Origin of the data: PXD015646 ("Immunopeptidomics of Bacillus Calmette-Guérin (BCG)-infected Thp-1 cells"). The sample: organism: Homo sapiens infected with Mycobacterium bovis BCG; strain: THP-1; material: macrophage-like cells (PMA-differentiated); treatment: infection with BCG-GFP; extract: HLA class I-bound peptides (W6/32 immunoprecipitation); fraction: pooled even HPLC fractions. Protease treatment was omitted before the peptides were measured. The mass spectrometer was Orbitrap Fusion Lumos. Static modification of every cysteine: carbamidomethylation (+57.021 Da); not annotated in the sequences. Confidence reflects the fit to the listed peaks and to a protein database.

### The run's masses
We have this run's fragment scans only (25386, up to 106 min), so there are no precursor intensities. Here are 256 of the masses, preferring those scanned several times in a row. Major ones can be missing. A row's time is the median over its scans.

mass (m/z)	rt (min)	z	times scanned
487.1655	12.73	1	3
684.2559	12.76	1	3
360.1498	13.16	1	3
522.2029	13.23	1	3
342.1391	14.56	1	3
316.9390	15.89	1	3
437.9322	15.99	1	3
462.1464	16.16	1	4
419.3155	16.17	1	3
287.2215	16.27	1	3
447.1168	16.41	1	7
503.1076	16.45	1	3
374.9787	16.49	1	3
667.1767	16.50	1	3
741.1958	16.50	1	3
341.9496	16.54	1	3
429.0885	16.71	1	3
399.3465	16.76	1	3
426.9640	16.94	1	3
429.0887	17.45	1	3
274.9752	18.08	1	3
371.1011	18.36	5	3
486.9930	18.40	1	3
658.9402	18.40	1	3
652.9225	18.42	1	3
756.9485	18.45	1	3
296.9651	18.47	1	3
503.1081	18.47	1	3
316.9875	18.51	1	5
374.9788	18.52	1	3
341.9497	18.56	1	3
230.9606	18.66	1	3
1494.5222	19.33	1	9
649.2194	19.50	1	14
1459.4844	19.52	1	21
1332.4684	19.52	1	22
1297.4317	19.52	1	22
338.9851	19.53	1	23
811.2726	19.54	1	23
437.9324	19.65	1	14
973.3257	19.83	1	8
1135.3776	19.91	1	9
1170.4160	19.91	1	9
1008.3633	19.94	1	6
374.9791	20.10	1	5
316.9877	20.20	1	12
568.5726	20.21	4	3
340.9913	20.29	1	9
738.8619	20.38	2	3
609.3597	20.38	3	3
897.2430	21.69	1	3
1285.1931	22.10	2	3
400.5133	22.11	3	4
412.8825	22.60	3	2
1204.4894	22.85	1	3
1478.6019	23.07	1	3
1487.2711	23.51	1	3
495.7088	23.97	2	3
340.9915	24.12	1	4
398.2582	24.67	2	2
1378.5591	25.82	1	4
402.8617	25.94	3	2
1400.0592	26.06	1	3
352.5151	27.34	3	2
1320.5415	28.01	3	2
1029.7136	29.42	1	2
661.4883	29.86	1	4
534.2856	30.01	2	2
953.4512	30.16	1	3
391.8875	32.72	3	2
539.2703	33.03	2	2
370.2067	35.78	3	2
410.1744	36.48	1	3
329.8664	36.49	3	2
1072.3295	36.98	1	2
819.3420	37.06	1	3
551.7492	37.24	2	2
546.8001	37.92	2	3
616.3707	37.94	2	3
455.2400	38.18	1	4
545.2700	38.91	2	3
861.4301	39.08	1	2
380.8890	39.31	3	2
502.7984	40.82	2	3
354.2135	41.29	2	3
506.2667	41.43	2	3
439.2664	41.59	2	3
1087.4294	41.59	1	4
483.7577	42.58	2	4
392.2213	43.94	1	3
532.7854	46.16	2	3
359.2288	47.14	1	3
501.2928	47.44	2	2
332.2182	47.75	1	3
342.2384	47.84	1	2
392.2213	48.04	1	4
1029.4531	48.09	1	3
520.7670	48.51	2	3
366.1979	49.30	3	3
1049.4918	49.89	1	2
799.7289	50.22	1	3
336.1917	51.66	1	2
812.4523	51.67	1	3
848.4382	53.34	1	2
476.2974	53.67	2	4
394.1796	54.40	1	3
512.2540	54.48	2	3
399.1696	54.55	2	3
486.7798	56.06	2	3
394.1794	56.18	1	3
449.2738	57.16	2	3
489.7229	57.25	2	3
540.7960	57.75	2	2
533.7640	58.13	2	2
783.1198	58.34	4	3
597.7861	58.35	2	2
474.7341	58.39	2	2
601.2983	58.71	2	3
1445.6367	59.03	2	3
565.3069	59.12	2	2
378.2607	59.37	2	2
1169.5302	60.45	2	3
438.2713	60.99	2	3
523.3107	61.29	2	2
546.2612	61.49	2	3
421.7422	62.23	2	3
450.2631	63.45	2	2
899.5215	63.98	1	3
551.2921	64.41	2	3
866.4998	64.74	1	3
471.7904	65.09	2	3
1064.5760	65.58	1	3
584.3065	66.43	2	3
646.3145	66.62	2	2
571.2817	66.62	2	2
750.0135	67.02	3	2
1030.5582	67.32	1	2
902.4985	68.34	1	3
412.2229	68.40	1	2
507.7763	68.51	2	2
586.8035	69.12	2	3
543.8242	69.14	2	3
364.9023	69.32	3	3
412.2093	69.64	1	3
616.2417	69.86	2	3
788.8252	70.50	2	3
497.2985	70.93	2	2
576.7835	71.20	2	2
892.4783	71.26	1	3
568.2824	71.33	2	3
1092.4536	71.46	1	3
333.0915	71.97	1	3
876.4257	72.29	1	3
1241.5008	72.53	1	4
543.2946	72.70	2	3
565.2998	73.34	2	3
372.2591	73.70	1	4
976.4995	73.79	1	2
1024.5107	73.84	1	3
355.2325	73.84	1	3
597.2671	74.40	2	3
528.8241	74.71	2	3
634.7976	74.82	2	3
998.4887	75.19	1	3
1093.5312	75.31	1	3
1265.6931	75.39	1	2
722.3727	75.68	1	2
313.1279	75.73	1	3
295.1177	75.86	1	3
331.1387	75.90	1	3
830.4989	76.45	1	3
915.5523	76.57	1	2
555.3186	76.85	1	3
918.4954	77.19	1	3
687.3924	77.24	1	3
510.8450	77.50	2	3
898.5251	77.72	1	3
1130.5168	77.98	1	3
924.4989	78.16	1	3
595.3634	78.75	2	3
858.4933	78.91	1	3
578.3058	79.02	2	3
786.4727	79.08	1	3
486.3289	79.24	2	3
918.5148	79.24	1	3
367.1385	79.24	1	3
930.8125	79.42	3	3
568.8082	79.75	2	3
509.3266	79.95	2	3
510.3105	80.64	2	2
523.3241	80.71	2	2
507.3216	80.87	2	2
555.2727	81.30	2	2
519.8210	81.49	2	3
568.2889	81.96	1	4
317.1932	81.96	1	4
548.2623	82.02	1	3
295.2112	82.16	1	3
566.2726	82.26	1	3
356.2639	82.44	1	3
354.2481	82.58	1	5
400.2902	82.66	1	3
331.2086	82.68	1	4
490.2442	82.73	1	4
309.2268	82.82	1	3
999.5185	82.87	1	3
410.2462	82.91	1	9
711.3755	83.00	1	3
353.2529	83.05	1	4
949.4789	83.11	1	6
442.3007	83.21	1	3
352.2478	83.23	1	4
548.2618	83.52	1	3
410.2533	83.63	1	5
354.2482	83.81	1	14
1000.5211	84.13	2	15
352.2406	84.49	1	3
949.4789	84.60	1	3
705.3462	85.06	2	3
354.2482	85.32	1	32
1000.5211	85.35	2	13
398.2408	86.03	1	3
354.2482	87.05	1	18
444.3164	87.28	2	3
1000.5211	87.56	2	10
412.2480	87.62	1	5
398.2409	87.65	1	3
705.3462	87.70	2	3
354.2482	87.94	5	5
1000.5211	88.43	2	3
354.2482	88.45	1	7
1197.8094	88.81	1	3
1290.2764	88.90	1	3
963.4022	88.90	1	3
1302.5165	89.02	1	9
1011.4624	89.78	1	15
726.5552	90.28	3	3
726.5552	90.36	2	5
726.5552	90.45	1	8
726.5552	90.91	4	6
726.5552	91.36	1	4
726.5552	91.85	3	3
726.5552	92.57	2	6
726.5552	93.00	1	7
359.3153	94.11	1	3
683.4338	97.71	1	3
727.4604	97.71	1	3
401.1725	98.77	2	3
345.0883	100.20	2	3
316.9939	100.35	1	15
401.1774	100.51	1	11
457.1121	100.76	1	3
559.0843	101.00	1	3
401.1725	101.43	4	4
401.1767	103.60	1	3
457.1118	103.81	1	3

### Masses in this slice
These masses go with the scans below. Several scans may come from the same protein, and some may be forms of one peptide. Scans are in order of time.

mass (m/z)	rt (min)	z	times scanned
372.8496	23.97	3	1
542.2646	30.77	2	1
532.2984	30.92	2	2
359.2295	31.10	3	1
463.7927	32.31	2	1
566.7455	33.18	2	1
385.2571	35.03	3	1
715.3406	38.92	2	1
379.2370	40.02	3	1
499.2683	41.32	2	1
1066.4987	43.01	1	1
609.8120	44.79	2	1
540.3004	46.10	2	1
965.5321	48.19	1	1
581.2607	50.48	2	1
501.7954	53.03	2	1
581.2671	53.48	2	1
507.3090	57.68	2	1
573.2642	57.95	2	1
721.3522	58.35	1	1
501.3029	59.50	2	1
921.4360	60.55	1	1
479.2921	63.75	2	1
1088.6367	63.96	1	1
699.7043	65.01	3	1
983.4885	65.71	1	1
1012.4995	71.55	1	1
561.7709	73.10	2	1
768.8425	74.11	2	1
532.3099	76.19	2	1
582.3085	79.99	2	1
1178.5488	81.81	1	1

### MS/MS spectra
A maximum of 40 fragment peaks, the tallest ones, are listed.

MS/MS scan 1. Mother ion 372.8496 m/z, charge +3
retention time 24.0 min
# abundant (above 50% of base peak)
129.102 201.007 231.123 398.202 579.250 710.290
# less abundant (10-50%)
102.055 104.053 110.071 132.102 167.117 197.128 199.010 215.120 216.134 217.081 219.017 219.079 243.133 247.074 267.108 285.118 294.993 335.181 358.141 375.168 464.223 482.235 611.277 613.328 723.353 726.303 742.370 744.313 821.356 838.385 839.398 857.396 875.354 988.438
Interpretation: KMDESKHEI
Probability correct: 99%
Fragment matches: [(132.102, "y1"), (398.202, "y3"), (613.328, "y5"), (742.370, "y6"), (857.396, "y7"), (988.438, "y8"), (375.168, "b3"), (243.133, "y2-H2O"), (358.141, "b3-NH3"), (838.385, "b7-H2O"), (482.235, "int ESKH"), (102.055, "E immonium"), (104.053, "M immonium"), (110.071, "H immonium")]

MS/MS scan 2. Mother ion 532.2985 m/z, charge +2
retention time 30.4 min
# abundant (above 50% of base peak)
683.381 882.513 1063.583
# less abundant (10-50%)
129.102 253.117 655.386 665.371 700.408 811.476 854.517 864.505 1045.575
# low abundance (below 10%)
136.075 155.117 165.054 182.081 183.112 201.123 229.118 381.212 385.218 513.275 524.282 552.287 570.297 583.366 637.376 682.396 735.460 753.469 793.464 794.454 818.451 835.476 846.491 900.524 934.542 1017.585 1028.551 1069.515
Interpretation: EVRQGLKAY
Probability correct: 99%
Fragment matches: [(182.081, "y1"), (253.117, "y2"), (381.212, "y3"), (835.476, "y7"), (934.542, "y8"), (229.118, "b2"), (385.218, "b3"), (513.275, "b4"), (570.297, "b5"), (683.381, "b6"), (811.476, "b7"), (882.513, "b8"), (818.451, "y7-NH3"), (552.287, "b5-H2O"), (665.371, "b6-H2O"), (793.464, "b7-H2O"), (794.454, "b7-NH3"), (864.505, "b8-H2O"), (201.123, "a2"), (655.386, "a6"), (854.517, "a8"), (1063.583, "precursor"), (136.075, "Y immonium")]

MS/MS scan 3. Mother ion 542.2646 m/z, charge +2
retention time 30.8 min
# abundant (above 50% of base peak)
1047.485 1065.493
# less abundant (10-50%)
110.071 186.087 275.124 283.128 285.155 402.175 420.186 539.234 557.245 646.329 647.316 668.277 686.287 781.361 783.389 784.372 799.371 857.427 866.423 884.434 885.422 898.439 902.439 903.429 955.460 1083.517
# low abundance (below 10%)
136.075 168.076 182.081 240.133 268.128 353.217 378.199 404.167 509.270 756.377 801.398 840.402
Interpretation: QGVLEHHTY
Probability correct: 99%
Fragment matches: [(182.081, "y1"), (283.128, "y2"), (420.186, "y3"), (557.245, "y4"), (686.287, "y5"), (799.371, "y6"), (898.439, "y7"), (955.460, "y8"), (186.087, "b2"), (285.155, "b3"), (801.398, "b7"), (902.439, "b8"), (402.175, "y3-H2O"), (539.234, "y4-H2O"), (668.277, "y5-H2O"), (781.361, "y6-H2O"), (168.076, "b2-H2O"), (268.128, "b3-NH3"), (509.270, "b5-H2O"), (646.329, "b6-H2O"), (647.316, "b6-NH3"), (783.389, "b7-H2O"), (784.372, "b7-NH3"), (884.434, "b8-H2O"), (885.422, "b8-NH3"), (1083.517, "precursor"), (275.124, "int HH"), (404.167, "int EHH"), (110.071, "H immonium"), (136.075, "Y immonium")]

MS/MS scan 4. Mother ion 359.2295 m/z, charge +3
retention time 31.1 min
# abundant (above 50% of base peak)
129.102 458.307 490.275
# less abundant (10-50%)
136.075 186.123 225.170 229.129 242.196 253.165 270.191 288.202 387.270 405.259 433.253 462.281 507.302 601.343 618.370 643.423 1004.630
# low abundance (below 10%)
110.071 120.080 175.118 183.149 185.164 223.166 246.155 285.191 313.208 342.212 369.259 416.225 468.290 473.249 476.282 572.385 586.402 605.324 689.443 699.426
Interpretation: RLYGKVLRA
Probability correct: 99%
Fragment matches: [(246.155, "y2"), (458.307, "y4"), (586.402, "y5"), (643.423, "y6"), (270.191, "b2"), (433.253, "b3"), (490.275, "b4"), (618.370, "b5"), (229.129, "y2-NH3"), (342.212, "y3-NH3"), (285.191, "y5-NH3^2"), (253.165, "b2-NH3"), (416.225, "b3-NH3"), (473.249, "b4-NH3"), (601.343, "b5-NH3"), (699.426, "b6-H2O"), (242.196, "a2"), (405.259, "a3"), (462.281, "a4"), (186.123, "int GK"), (369.259, "int VLR"), (136.075, "Y immonium")]

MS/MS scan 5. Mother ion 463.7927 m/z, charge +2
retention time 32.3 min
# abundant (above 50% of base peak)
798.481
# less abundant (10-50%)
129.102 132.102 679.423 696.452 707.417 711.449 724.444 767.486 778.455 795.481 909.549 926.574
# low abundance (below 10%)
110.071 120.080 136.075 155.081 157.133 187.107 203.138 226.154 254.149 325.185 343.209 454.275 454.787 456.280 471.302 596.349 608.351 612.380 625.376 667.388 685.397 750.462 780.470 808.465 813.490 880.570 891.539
Interpretation: KSVRPGVAI
Probability correct: 99%
Fragment matches: [(132.102, "y1"), (203.138, "y2"), (456.280, "y5"), (612.380, "y6"), (711.449, "y7"), (798.481, "y8"), (471.302, "b4"), (625.376, "b6"), (724.444, "b7"), (795.481, "b8"), (780.470, "y8-H2O"), (454.275, "b4-NH3"), (608.351, "b6-NH3"), (707.417, "b7-NH3"), (778.455, "b8-NH3"), (696.452, "a7"), (767.486, "a8"), (454.787, "precursor-H2O^2"), (926.574, "precursor"), (155.081, "int PG"), (187.107, "int SV"), (254.149, "int PGV"), (325.185, "int PGVA"), (343.209, "int SVR")]

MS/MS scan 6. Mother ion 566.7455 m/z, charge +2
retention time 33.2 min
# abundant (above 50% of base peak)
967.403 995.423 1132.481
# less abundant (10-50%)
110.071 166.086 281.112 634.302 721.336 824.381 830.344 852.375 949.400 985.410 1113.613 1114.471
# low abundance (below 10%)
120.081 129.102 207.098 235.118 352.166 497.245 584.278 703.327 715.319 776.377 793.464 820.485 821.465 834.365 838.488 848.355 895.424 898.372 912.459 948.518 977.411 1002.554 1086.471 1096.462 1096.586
Interpretation: HPRQDSMDF
Probability correct: 99%
Fragment matches: [(166.086, "y1"), (281.112, "y2"), (898.372, "y7"), (995.423, "y8"), (235.118, "b2"), (634.302, "b5"), (721.336, "b6"), (852.375, "b7"), (967.403, "b8"), (977.411, "y8-H2O"), (703.327, "b6-H2O"), (352.166, "b6-H2O^2"), (834.365, "b7-H2O"), (949.400, "b8-H2O"), (824.381, "a7"), (1132.481, "precursor"), (497.245, "int PRQD"), (584.278, "int PRQDS"), (715.319, "int PRQDSM"), (110.071, "H immonium"), (120.081, "F immonium")]

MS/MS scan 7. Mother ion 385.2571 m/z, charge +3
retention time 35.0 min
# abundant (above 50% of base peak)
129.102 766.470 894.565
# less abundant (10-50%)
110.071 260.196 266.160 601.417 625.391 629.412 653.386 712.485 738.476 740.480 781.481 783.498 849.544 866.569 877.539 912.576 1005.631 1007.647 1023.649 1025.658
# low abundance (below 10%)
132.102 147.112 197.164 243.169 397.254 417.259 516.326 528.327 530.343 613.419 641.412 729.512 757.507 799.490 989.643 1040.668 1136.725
Interpretation: KLFRLVHKL
Probability correct: 99%
Fragment matches: [(132.102, "y1"), (260.196, "y2"), (397.254, "y3"), (912.576, "y7"), (1025.658, "y8"), (757.507, "b6"), (894.565, "b7"), (243.169, "y2-NH3"), (528.327, "b4-NH3"), (641.412, "b5-NH3"), (740.480, "b6-NH3"), (877.539, "b7-NH3"), (1005.631, "b8-NH3"), (729.512, "a6"), (866.569, "a7"), (266.160, "int HK"), (417.259, "int LFR"), (516.326, "int FRLV"), (530.343, "int LFRL"), (110.071, "H immonium")]

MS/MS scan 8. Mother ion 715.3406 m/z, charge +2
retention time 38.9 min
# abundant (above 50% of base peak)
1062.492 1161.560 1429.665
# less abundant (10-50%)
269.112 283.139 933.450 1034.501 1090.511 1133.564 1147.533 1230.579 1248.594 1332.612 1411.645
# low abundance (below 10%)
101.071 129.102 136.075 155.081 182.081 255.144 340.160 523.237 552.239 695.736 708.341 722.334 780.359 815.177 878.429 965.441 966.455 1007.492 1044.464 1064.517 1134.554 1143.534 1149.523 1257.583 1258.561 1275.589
Interpretation: PGQGPDRPQEVSY
Probability correct: 99%
Fragment matches: [(182.081, "y1"), (269.112, "y2"), (722.334, "y6"), (878.429, "y7"), (1090.511, "y9"), (1147.533, "y10"), (1275.589, "y11"), (1332.612, "y12"), (155.081, "b2"), (283.139, "b3"), (340.160, "b4"), (552.239, "b6"), (708.341, "b7"), (933.450, "b9"), (1062.492, "b10"), (1161.560, "b11"), (1248.594, "b12"), (1257.583, "y11-H2O"), (1258.561, "y11-NH3"), (523.237, "b10-NH3^2"), (1230.579, "b12-H2O"), (255.144, "a3"), (1034.501, "a10"), (1133.564, "a11"), (1429.665, "precursor"), (101.071, "Q immonium"), (136.075, "Y immonium")]

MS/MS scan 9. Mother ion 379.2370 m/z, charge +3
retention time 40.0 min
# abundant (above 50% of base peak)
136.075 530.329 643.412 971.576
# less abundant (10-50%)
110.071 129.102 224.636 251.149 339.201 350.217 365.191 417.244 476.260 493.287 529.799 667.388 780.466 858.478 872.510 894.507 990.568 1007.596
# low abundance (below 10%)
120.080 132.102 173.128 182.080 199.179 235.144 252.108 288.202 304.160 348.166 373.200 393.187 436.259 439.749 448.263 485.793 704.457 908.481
Interpretation: KLNHLLERL
Probability correct: 99%
Fragment matches: [(132.102, "y1"), (288.202, "y2"), (417.244, "y3"), (530.329, "y4"), (643.412, "y5"), (780.466, "y6"), (894.507, "y7"), (1007.596, "y8"), (493.287, "b4"), (990.568, "y8-NH3"), (339.201, "b3-NH3"), (476.260, "b4-NH3"), (251.149, "int HL"), (252.108, "int NH"), (365.191, "int LNH"), (110.071, "H immonium")]

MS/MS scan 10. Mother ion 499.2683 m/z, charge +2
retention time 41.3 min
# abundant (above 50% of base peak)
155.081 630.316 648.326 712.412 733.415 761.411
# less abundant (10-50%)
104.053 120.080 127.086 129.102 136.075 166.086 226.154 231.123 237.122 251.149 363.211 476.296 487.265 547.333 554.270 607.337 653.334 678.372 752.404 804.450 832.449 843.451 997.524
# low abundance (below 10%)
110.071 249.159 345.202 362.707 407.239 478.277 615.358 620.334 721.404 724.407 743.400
Interpretation: GPMPKHIAF
Probability correct: 99%
Fragment matches: [(166.086, "y1"), (237.122, "y2"), (487.265, "y4"), (615.358, "y5"), (712.412, "y6"), (843.451, "y7"), (155.081, "b2"), (648.326, "b6"), (761.411, "b7"), (832.449, "b8"), (630.316, "b6-H2O"), (743.400, "b7-H2O"), (127.086, "a2"), (620.334, "a6"), (733.415, "a7"), (804.450, "a8"), (997.524, "precursor"), (226.154, "int PK"), (251.149, "int HI"), (363.211, "int PKH"), (476.296, "int PKHI"), (547.333, "int PKHIA"), (104.053, "M immonium"), (110.071, "H immonium"), (120.080, "F immonium")]

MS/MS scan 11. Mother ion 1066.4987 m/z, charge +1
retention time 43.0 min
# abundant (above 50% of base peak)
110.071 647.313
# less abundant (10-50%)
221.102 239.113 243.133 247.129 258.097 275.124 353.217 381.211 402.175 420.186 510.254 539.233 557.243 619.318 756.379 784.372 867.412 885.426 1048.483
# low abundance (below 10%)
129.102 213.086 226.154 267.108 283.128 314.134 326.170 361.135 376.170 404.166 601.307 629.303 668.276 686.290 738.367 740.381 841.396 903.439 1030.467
Compared with scan 3, the neutral mass is about 17.02 Da lighter. Shared peaks include scan 3's y2, y3, y4 and y5. Shifted by that mass: scan 3's b7 to 784.372, b8 to 885.426.
Interpretation: [Gln->pyro-Glu]-QGVLEHHTY
Probability correct: 99%
Fragment matches: [(283.128, "y2"), (420.186, "y3"), (557.243, "y4"), (686.290, "y5"), (381.211, "b4"), (510.254, "b5"), (647.313, "b6"), (784.372, "b7"), (885.426, "b8"), (402.175, "y3-H2O"), (539.233, "y4-H2O"), (668.276, "y5-H2O"), (629.303, "b6-H2O"), (867.412, "b8-H2O"), (353.217, "a4"), (619.318, "a6"), (756.379, "a7"), (1048.483, "precursor-H2O"), (221.102, "int HT-H2O"), (239.113, "int HT"), (243.133, "int LE"), (247.129, "int HH-CO"), (267.108, "int EH"), (275.124, "int HH"), (376.170, "int HHT"), (404.166, "int EHH"), (110.071, "H immonium")]

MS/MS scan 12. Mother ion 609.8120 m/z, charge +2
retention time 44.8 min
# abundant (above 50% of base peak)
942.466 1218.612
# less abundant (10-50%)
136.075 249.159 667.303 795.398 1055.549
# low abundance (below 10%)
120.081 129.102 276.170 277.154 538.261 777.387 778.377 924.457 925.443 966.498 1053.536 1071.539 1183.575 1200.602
Interpretation: YIFKERESF
Probability correct: 99%
Fragment matches: [(538.261, "y4"), (667.303, "y5"), (795.398, "y6"), (942.466, "y7"), (1055.549, "y8"), (277.154, "b2"), (966.498, "b7"), (1053.536, "b8"), (777.387, "y6-H2O"), (778.377, "y6-NH3"), (924.457, "y7-H2O"), (925.443, "y7-NH3"), (249.159, "a2"), (1218.612, "precursor"), (276.170, "int FK"), (120.081, "F immonium"), (136.075, "Y immonium")]

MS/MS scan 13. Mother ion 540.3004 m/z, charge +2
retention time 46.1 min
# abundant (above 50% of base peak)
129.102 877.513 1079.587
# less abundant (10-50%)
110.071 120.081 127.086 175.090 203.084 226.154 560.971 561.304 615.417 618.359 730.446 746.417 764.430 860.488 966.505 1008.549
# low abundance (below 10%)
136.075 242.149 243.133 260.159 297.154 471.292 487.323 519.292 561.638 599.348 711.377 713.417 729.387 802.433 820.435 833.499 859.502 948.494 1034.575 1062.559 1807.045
Interpretation: AMFDKKVQL
Probability correct: 99%
Fragment matches: [(260.159, "y2"), (487.323, "y4"), (615.417, "y5"), (730.446, "y6"), (877.513, "y7"), (1008.549, "y8"), (203.084, "b2"), (820.435, "b7"), (948.494, "b8"), (242.149, "y2-H2O"), (243.133, "y2-NH3"), (713.417, "y6-NH3"), (859.502, "y7-H2O"), (860.488, "y7-NH3"), (802.433, "b7-H2O"), (175.090, "a2"), (1079.587, "precursor"), (471.292, "int DKKV"), (519.292, "int FDKK"), (120.081, "F immonium")]

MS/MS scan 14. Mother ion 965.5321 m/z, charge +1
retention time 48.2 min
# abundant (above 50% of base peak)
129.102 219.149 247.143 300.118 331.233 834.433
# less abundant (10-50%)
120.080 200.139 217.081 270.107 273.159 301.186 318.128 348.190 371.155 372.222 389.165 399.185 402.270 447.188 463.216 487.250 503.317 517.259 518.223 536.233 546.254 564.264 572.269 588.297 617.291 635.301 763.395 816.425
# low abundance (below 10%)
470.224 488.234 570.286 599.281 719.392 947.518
Interpretation: FVTDTAKAL
Probability correct: 99%
Fragment matches: [(331.233, "y3"), (402.270, "y4"), (503.317, "y5"), (719.392, "y7"), (247.143, "b2"), (348.190, "b3"), (463.216, "b4"), (564.264, "b5"), (635.301, "b6"), (763.395, "b7"), (834.433, "b8"), (546.254, "b5-H2O"), (617.291, "b6-H2O"), (816.425, "b8-H2O"), (219.149, "a2"), (947.518, "precursor-H2O"), (200.139, "int AK"), (217.081, "int TD"), (300.118, "int TDT-H2O"), (301.186, "int TAK"), (318.128, "int TDT"), (372.222, "int TAKA"), (389.165, "int TDTA"), (120.080, "F immonium")]

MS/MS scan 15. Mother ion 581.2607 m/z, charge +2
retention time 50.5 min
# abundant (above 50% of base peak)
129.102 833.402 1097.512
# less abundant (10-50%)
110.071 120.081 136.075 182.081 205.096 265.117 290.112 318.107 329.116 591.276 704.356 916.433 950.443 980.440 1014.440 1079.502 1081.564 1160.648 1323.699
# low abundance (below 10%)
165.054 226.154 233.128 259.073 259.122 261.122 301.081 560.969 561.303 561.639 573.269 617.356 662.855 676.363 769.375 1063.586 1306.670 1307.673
Interpretation: FGEKEIEM[Oxidation]Y
Probability correct: 99%
Fragment matches: [(182.081, "y1"), (329.116, "y2"), (1014.440, "y8"), (205.096, "b2"), (591.276, "b5"), (704.356, "b6"), (833.402, "b7"), (980.440, "b8"), (265.117, "y2-CH4SO"), (950.443, "y8-CH4SO"), (573.269, "b5-H2O"), (916.433, "b8-CH4SO"), (676.363, "a6"), (120.081, "F immonium"), (136.075, "Y immonium")]

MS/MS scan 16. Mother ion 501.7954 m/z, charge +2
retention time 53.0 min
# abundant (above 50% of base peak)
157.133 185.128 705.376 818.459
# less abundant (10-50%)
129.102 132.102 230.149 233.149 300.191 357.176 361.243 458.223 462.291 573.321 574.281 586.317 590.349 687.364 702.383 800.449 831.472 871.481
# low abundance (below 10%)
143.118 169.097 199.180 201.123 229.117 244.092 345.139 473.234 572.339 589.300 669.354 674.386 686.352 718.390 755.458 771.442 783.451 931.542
Interpretation: ALLDQTKTL
Probability correct: 99%
Fragment matches: [(132.102, "y1"), (233.149, "y2"), (361.243, "y3"), (462.291, "y4"), (590.349, "y5"), (705.376, "y6"), (818.459, "y7"), (931.542, "y8"), (185.128, "b2"), (871.481, "b8"), (572.339, "y5-H2O"), (573.321, "y5-NH3"), (687.364, "y6-H2O"), (800.449, "y7-H2O"), (157.133, "a2"), (201.123, "int LD-CO"), (229.117, "int LD"), (230.149, "int TK"), (244.092, "int DQ"), (345.139, "int DQT"), (357.176, "int LDQ"), (458.223, "int LDQT"), (473.234, "int DQTK")]

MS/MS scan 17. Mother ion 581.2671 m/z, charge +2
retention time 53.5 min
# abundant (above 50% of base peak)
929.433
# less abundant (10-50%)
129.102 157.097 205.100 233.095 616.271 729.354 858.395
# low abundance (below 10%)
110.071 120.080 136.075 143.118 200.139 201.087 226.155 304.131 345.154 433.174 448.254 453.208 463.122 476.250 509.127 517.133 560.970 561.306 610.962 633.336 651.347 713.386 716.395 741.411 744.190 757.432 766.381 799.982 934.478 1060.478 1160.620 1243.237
Interpretation: TMAEIYRDY
Probability correct: 99%
Fragment matches: [(453.208, "y3"), (616.271, "y4"), (729.354, "y5"), (858.395, "y6"), (929.433, "y7"), (1060.478, "y8"), (233.095, "b2"), (304.131, "b3"), (433.174, "b4"), (205.100, "a2"), (201.087, "int AE"), (136.075, "Y immonium")]

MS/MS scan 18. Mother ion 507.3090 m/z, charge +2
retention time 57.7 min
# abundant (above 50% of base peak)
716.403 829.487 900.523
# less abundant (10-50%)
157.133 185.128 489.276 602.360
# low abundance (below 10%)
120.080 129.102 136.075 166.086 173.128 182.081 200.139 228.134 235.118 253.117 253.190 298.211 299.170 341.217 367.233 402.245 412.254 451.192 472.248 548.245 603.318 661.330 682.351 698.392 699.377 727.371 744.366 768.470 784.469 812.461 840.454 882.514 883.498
Interpretation: IAINISRNL
Probability correct: 99%
Fragment matches: [(402.245, "y3"), (489.276, "y4"), (602.360, "y5"), (716.403, "y6"), (829.487, "y7"), (900.523, "y8"), (185.128, "b2"), (298.211, "b3"), (412.254, "b4"), (768.470, "b7"), (882.514, "b8"), (228.134, "y2-H2O"), (472.248, "y4-NH3"), (698.392, "y6-H2O"), (699.377, "y6-NH3"), (812.461, "y7-NH3"), (883.498, "y8-NH3"), (157.133, "a2"), (299.170, "int AIN"), (341.217, "int INI")]

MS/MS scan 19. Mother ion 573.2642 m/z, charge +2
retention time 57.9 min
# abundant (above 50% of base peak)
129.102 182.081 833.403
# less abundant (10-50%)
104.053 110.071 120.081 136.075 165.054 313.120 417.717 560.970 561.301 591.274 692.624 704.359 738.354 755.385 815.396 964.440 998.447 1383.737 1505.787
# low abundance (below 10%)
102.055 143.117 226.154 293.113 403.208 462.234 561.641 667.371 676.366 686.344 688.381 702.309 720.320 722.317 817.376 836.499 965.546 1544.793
Against scan 15, this peptide measures about 15.99 Da lighter. The peaks in common include scan 15's b5, b6, b7 and y1. Shifted by that mass: scan 15's b8 to 964.440, y2 to 313.120, y8 to 998.447.
Interpretation: FGEKEIEMY
Probability correct: 99%
Fragment matches: [(182.081, "y1"), (313.120, "y2"), (998.447, "y8"), (462.234, "b4"), (591.274, "b5"), (704.359, "b6"), (833.403, "b7"), (964.440, "b8"), (686.344, "b6-H2O"), (815.396, "b7-H2O"), (676.366, "a6"), (102.055, "E immonium"), (104.053, "M immonium"), (120.081, "F immonium"), (136.075, "Y immonium")]

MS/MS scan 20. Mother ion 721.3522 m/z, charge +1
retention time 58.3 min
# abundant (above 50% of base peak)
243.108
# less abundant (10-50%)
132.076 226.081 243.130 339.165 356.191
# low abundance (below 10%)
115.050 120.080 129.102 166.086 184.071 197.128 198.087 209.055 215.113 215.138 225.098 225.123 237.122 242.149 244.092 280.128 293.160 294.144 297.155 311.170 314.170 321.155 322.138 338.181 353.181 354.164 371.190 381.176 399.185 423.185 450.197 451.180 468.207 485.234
Interpretation: TAPSAGAF
Probability correct: 90%
Fragment matches: [(166.086, "y1"), (237.122, "y2"), (294.144, "y3"), (485.234, "b6"), (339.165, "b4-H2O"), (242.149, "a3"), (120.080, "F immonium")]

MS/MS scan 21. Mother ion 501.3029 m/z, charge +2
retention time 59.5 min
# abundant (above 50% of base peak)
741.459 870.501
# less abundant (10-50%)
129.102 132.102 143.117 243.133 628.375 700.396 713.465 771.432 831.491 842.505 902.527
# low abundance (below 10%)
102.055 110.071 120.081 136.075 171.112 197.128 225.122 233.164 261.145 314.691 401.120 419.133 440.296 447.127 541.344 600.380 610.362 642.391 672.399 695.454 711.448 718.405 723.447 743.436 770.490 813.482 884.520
Interpretation: VALRTSLEL
Probability correct: 99%
Fragment matches: [(132.102, "y1"), (261.145, "y2"), (718.405, "y6"), (831.491, "y7"), (902.527, "y8"), (171.112, "b2"), (440.296, "b4"), (541.344, "b5"), (628.375, "b6"), (314.691, "b6^2"), (741.459, "b7"), (870.501, "b8"), (243.133, "y2-H2O"), (700.396, "y6-H2O"), (813.482, "y7-H2O"), (884.520, "y8-H2O"), (610.362, "b6-H2O"), (723.447, "b7-H2O"), (143.117, "a2"), (600.380, "a6"), (713.465, "a7"), (842.505, "a8"), (102.055, "E immonium")]

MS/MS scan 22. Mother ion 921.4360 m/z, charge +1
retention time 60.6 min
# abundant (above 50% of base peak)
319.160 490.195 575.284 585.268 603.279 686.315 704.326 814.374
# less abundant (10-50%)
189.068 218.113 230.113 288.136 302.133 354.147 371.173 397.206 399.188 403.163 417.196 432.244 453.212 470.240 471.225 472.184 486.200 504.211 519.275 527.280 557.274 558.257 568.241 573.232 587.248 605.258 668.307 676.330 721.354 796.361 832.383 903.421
Interpretation: GMVDSITQA
Probability correct: 99%
Fragment matches: [(218.113, "y2"), (319.160, "y3"), (432.244, "y4"), (519.275, "y5"), (189.068, "b2"), (288.136, "b3"), (403.163, "b4"), (490.195, "b5"), (603.279, "b6"), (704.326, "b7"), (832.383, "b8"), (472.184, "b5-H2O"), (585.268, "b6-H2O"), (686.315, "b7-H2O"), (814.374, "b8-H2O"), (575.284, "a6"), (676.330, "a7"), (903.421, "precursor-H2O"), (230.113, "int TQ"), (302.133, "int VDS"), (417.196, "int DSIT")]

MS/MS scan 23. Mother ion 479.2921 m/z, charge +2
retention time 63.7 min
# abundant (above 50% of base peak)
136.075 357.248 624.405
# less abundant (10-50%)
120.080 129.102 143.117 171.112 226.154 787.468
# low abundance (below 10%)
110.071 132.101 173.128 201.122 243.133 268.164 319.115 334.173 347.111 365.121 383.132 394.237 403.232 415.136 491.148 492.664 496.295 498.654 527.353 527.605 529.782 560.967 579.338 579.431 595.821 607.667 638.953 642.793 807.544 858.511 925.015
Interpretation: VAYPGIPKL
Probability correct: 99%
Fragment matches: [(132.101, "y1"), (357.248, "y3"), (527.353, "y5"), (624.405, "y6"), (787.468, "y7"), (394.237, "y7^2"), (858.511, "y8"), (171.112, "b2"), (334.173, "b3"), (143.117, "a2"), (226.154, "int PK"), (268.164, "int PGI"), (136.075, "Y immonium")]

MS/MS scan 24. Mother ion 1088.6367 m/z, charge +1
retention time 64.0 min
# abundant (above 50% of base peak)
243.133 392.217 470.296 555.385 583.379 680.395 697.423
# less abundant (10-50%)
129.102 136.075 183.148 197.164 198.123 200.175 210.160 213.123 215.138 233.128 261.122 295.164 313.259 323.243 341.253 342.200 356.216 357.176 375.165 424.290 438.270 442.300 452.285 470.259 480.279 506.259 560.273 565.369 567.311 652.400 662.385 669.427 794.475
Interpretation: KVIEINPYL
Probability correct: 99%
Fragment matches: [(295.164, "y2"), (392.217, "y3"), (506.259, "y4"), (341.253, "b3"), (470.296, "b4"), (583.379, "b5"), (697.423, "b6"), (794.475, "b7"), (452.285, "b4-H2O"), (565.369, "b5-H2O"), (680.395, "b6-NH3"), (200.175, "a2"), (313.259, "a3"), (442.300, "a4"), (555.385, "a5"), (669.427, "a6"), (215.138, "int IE-CO"), (233.128, "int PY-CO"), (243.133, "int IE"), (261.122, "int PY"), (342.200, "int VIE"), (356.216, "int IEI"), (357.176, "int EIN"), (375.165, "int NPY"), (470.259, "int IEIN"), (136.075, "Y immonium")]

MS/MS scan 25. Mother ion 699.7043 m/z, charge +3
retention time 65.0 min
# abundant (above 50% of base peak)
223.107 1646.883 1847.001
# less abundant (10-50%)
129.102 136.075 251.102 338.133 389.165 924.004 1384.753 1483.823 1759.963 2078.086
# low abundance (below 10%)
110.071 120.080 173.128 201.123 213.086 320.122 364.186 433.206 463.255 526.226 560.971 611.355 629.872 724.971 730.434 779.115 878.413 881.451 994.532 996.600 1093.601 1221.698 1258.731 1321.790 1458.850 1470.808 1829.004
Interpretation: SYSIYVYKVLKQVHPDTG
Probability correct: 99%
Fragment matches: [(389.165, "y4"), (526.226, "y5"), (881.451, "y8"), (994.532, "y9"), (1093.601, "y10"), (1221.698, "y11"), (611.355, "y11^2"), (1384.753, "y12"), (1483.823, "y13"), (1646.883, "y14"), (1759.963, "y15"), (1847.001, "y16"), (924.004, "y16^2"), (251.102, "b2"), (338.133, "b3"), (1829.004, "y16-H2O"), (320.122, "b3-H2O"), (433.206, "b4-H2O"), (223.107, "a2"), (173.128, "int SI-CO"), (201.123, "int SI"), (213.086, "int PD"), (364.186, "int YSI"), (463.255, "int SIYV"), (110.071, "H immonium"), (136.075, "Y immonium")]

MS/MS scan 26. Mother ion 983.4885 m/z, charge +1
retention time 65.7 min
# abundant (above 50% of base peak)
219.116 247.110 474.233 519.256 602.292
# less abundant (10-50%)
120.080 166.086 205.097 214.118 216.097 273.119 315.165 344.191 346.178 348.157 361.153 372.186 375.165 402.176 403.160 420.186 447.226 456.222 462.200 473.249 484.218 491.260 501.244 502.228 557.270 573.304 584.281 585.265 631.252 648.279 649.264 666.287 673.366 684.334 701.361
Interpretation: FGTNVM[Oxidation]VTV
Probability correct: 99%
Fragment matches: [(205.097, "b2"), (420.186, "b4"), (519.256, "b5"), (666.287, "b6"), (447.226, "y4-H2O"), (402.176, "b4-H2O"), (403.160, "b4-NH3"), (501.244, "b5-H2O"), (502.228, "b5-NH3"), (602.292, "b6-CH4SO"), (648.279, "b6-H2O"), (649.264, "b6-NH3"), (701.361, "b7-CH4SO"), (491.260, "a5"), (273.119, "int GTN"), (315.165, "int TNV"), (346.178, "int VM[Oxidation]V"), (348.157, "int M[Oxidation]VT"), (361.153, "int NVM[Oxidation]"), (372.186, "int GTNV"), (462.200, "int TNVM[Oxidation]"), (120.080, "F immonium")]

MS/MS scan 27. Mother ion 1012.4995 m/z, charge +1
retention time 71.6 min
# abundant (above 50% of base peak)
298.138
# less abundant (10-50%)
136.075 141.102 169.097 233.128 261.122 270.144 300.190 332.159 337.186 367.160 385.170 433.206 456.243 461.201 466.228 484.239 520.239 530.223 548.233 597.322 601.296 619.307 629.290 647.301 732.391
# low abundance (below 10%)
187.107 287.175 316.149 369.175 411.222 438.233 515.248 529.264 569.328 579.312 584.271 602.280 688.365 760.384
Interpretation: YPAESVLAY
Probability correct: 99%
Fragment matches: [(261.122, "b2"), (332.159, "b3"), (461.201, "b4"), (548.233, "b5"), (647.301, "b6"), (760.384, "b7"), (530.223, "b5-H2O"), (629.290, "b6-H2O"), (233.128, "a2"), (433.206, "a4"), (520.239, "a5"), (619.307, "a6"), (732.391, "a7"), (298.138, "int PAE"), (300.190, "int SVL"), (316.149, "int ESV"), (385.170, "int PAES"), (484.239, "int PAESV"), (597.322, "int PAESVL"), (136.075, "Y immonium")]

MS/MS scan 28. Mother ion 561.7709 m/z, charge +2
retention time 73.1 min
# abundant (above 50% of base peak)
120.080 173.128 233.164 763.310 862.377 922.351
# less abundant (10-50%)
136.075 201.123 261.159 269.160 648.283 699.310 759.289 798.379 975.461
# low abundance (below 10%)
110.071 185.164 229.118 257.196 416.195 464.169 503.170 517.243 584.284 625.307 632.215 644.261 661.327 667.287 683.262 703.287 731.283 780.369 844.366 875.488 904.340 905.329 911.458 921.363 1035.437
Interpretation: FLVDMTM[Oxidation]HL
Probability correct: 99%
Fragment matches: [(269.160, "y2"), (416.195, "y3"), (517.243, "y4"), (648.283, "y5"), (763.310, "y6"), (862.377, "y7"), (975.461, "y8"), (261.159, "b2"), (584.284, "y5-CH4SO"), (699.310, "y6-CH4SO"), (798.379, "y7-CH4SO"), (844.366, "y7-H2O"), (911.458, "y8-CH4SO"), (233.164, "a2"), (110.071, "H immonium"), (120.080, "F immonium")]

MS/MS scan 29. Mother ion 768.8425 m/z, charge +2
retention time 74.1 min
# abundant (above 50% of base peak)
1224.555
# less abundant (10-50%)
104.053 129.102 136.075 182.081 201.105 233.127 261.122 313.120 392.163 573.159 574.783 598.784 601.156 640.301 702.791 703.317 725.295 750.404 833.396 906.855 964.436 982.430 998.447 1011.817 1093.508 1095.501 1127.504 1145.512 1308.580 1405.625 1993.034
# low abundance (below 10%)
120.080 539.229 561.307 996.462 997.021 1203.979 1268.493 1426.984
Against scan 19, this peptide measures about 391.16 Da heavier. The peaks in common include that scan's y1, y2 and y8. Moved by the same mass: that scan's b5 to 982.430 (b8 here), b7 to 1224.555 (b10 here).
Interpretation: MPYFGEKEIEMY
Probability correct: 99%
Fragment matches: [(182.081, "y1"), (313.120, "y2"), (998.447, "y8"), (1145.512, "y9"), (1308.580, "y10"), (1405.625, "y11"), (703.317, "y11^2"), (392.163, "b3"), (539.229, "b4"), (725.295, "b6"), (982.430, "b8"), (1224.555, "b10"), (1127.504, "y9-H2O"), (201.105, "a2"), (233.127, "int PY-CO"), (261.122, "int PY"), (104.053, "M immonium"), (120.080, "F immonium"), (136.075, "Y immonium")]

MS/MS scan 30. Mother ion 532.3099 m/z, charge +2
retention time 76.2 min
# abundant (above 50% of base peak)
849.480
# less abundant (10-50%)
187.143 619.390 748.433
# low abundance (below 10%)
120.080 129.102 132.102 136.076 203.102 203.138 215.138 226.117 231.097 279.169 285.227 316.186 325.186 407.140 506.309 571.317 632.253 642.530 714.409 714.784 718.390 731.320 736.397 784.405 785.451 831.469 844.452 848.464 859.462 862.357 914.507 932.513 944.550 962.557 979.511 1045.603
Interpretation: TLTELRAFL
Probability correct: 99%
Fragment matches: [(132.102, "y1"), (279.169, "y2"), (506.309, "y4"), (619.390, "y5"), (748.433, "y6"), (849.480, "y7"), (962.557, "y8"), (215.138, "b2"), (316.186, "b3"), (714.409, "b6"), (785.451, "b7"), (932.513, "b8"), (831.469, "y7-H2O"), (944.550, "y8-H2O"), (914.507, "b8-H2O"), (187.143, "a2"), (203.102, "int TE-CO"), (231.097, "int TE"), (120.080, "F immonium")]

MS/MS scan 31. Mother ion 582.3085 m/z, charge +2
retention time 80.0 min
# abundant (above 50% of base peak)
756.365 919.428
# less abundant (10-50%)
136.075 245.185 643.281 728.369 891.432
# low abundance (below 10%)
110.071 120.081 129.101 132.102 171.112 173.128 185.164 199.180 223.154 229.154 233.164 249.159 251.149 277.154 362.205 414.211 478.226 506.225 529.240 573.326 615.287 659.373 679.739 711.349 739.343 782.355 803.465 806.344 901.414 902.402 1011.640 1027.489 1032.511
Interpretation: HLYDNIYLI
Probability correct: 99%
Fragment matches: [(132.102, "y1"), (245.185, "y2"), (251.149, "b2"), (414.211, "b3"), (529.240, "b4"), (643.281, "b5"), (756.365, "b6"), (919.428, "b7"), (1032.511, "b8"), (739.343, "b6-NH3"), (901.414, "b7-H2O"), (902.402, "b7-NH3"), (223.154, "a2"), (615.287, "a5"), (728.369, "a6"), (891.432, "a7"), (249.159, "int LY-CO"), (277.154, "int LY"), (506.225, "int LYDN"), (110.071, "H immonium"), (136.075, "Y immonium")]

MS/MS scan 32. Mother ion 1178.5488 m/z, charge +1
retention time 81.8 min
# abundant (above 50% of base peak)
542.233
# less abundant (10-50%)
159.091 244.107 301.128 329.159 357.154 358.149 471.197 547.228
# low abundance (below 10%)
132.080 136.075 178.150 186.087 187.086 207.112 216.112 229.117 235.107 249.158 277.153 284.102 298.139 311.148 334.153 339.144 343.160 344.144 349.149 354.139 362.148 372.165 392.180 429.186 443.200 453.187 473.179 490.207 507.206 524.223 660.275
Interpretation: [Acetyl]-AGWNAYIDNL
Probability correct: 90%
Fragment matches: [(357.154, "b3"), (471.197, "b4"), (542.233, "b5"), (343.160, "y3-H2O"), (524.223, "b5-H2O"), (329.159, "a3"), (443.200, "a4"), (186.087, "int NA"), (207.112, "int AY-CO"), (216.112, "int GW-CO"), (229.117, "int ID"), (235.107, "int AY"), (244.107, "int GW"), (249.158, "int YI-CO"), (277.153, "int YI"), (301.128, "int WN"), (349.149, "int NAY"), (358.149, "int GWN"), (372.165, "int WNA"), (392.180, "int YID"), (429.186, "int GWNA"), (136.075, "Y immonium"), (159.091, "W immonium")]

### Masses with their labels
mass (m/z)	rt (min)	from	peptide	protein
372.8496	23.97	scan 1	KMDESKHEI	TLN1
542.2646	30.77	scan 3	QGVLEHHTY	GPAA1
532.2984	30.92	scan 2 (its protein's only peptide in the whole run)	EVRQGLKAY	GLRX3 (rests on one peptide)
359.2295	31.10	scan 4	RLYGKVLRA	PTBP3
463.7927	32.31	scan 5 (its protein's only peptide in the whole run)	KSVRPGVAI	HGD (rests on one peptide)
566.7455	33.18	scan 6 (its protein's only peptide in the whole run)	HPRQDSMDF	LATS1 (rests on one peptide)
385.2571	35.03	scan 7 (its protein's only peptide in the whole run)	KLFRLVHKL	ARID4B (rests on one peptide)
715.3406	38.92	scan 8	PGQGPDRPQEVSY	GSK3B
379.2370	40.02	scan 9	KLNHLLERL	GPAA1
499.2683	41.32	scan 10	GPMPKHIAF	DHDDS
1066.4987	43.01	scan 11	[Gln->pyro-Glu]-QGVLEHHTY	GPAA1
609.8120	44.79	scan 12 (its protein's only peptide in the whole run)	YIFKERESF	ASCC1 (rests on one peptide)
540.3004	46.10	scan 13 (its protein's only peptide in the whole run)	AMFDKKVQL	SYNM (rests on one peptide)
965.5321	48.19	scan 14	FVTDTAKAL	NCSTN
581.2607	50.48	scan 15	FGEKEIEM[Oxidation]Y	MYO1E
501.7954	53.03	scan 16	ALLDQTKTL	TLN1
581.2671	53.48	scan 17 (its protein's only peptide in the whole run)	TMAEIYRDY	MAP1LC3C (rests on one peptide)
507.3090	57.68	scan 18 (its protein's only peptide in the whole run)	IAINISRNL	BLOC1S2 (rests on one peptide)
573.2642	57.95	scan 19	FGEKEIEMY	MYO1E
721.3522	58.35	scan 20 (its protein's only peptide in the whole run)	TAPSAGAF	Tat (Twin-arginine translocation) pathway signal sequence containing protein (A0A329KV53) (rests on one peptide)
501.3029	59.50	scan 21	VALRTSLEL	NCSTN
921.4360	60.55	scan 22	GMVDSITQA	TLN1
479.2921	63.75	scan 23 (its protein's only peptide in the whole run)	VAYPGIPKL	KMT2A (rests on one peptide)
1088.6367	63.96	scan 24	KVIEINPYL	PSMB5 (or a close relative)
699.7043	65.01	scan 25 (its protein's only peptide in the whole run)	SYSIYVYKVLKQVHPDTG	H2BC11 (or a close relative) (rests on one peptide)
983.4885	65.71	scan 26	FGTNVM[Oxidation]VTV	HM13
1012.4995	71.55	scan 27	YPAESVLAY	NQO1
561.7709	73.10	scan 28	FLVDMTM[Oxidation]HL	GTF2IRD2 (or a close relative)
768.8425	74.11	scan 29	MPYFGEKEIEMY	MYO1E
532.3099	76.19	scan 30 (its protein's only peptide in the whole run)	TLTELRAFL	KDM5C (rests on one peptide)
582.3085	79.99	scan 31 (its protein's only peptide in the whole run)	HLYDNIYLI	FBXO8 (rests on one peptide)
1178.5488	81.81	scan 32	[Acetyl]-AGWNAYIDNL	PFN1

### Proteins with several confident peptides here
- Scans 1, 16 and 22: 3 peptides of Talin-1 (TLN1, Q9Y490, Homo sapiens). These scans cover residues 535-543, 1760-1768 and 1826-1834 of its 2541 residues.
- Scans 3, 9 and 11: 2 peptides of GPI-anchor transamidase component GPAA1 (GPAA1, O43292, Homo sapiens). These scans cover residues 345-353 and 587-595 of its 621 residues.
- Scans 14 and 21: 2 peptides of Nicastrin (NCSTN, Q92542, Homo sapiens). These scans cover residues 368-376 and 479-487 of its 709 residues.
- Scans 15, 19 and 29: 2 peptides of Unconventional myosin-Ie (MYO1E, Q12965, Homo sapiens). These scans cover residues 65-76 of its 1108 residues.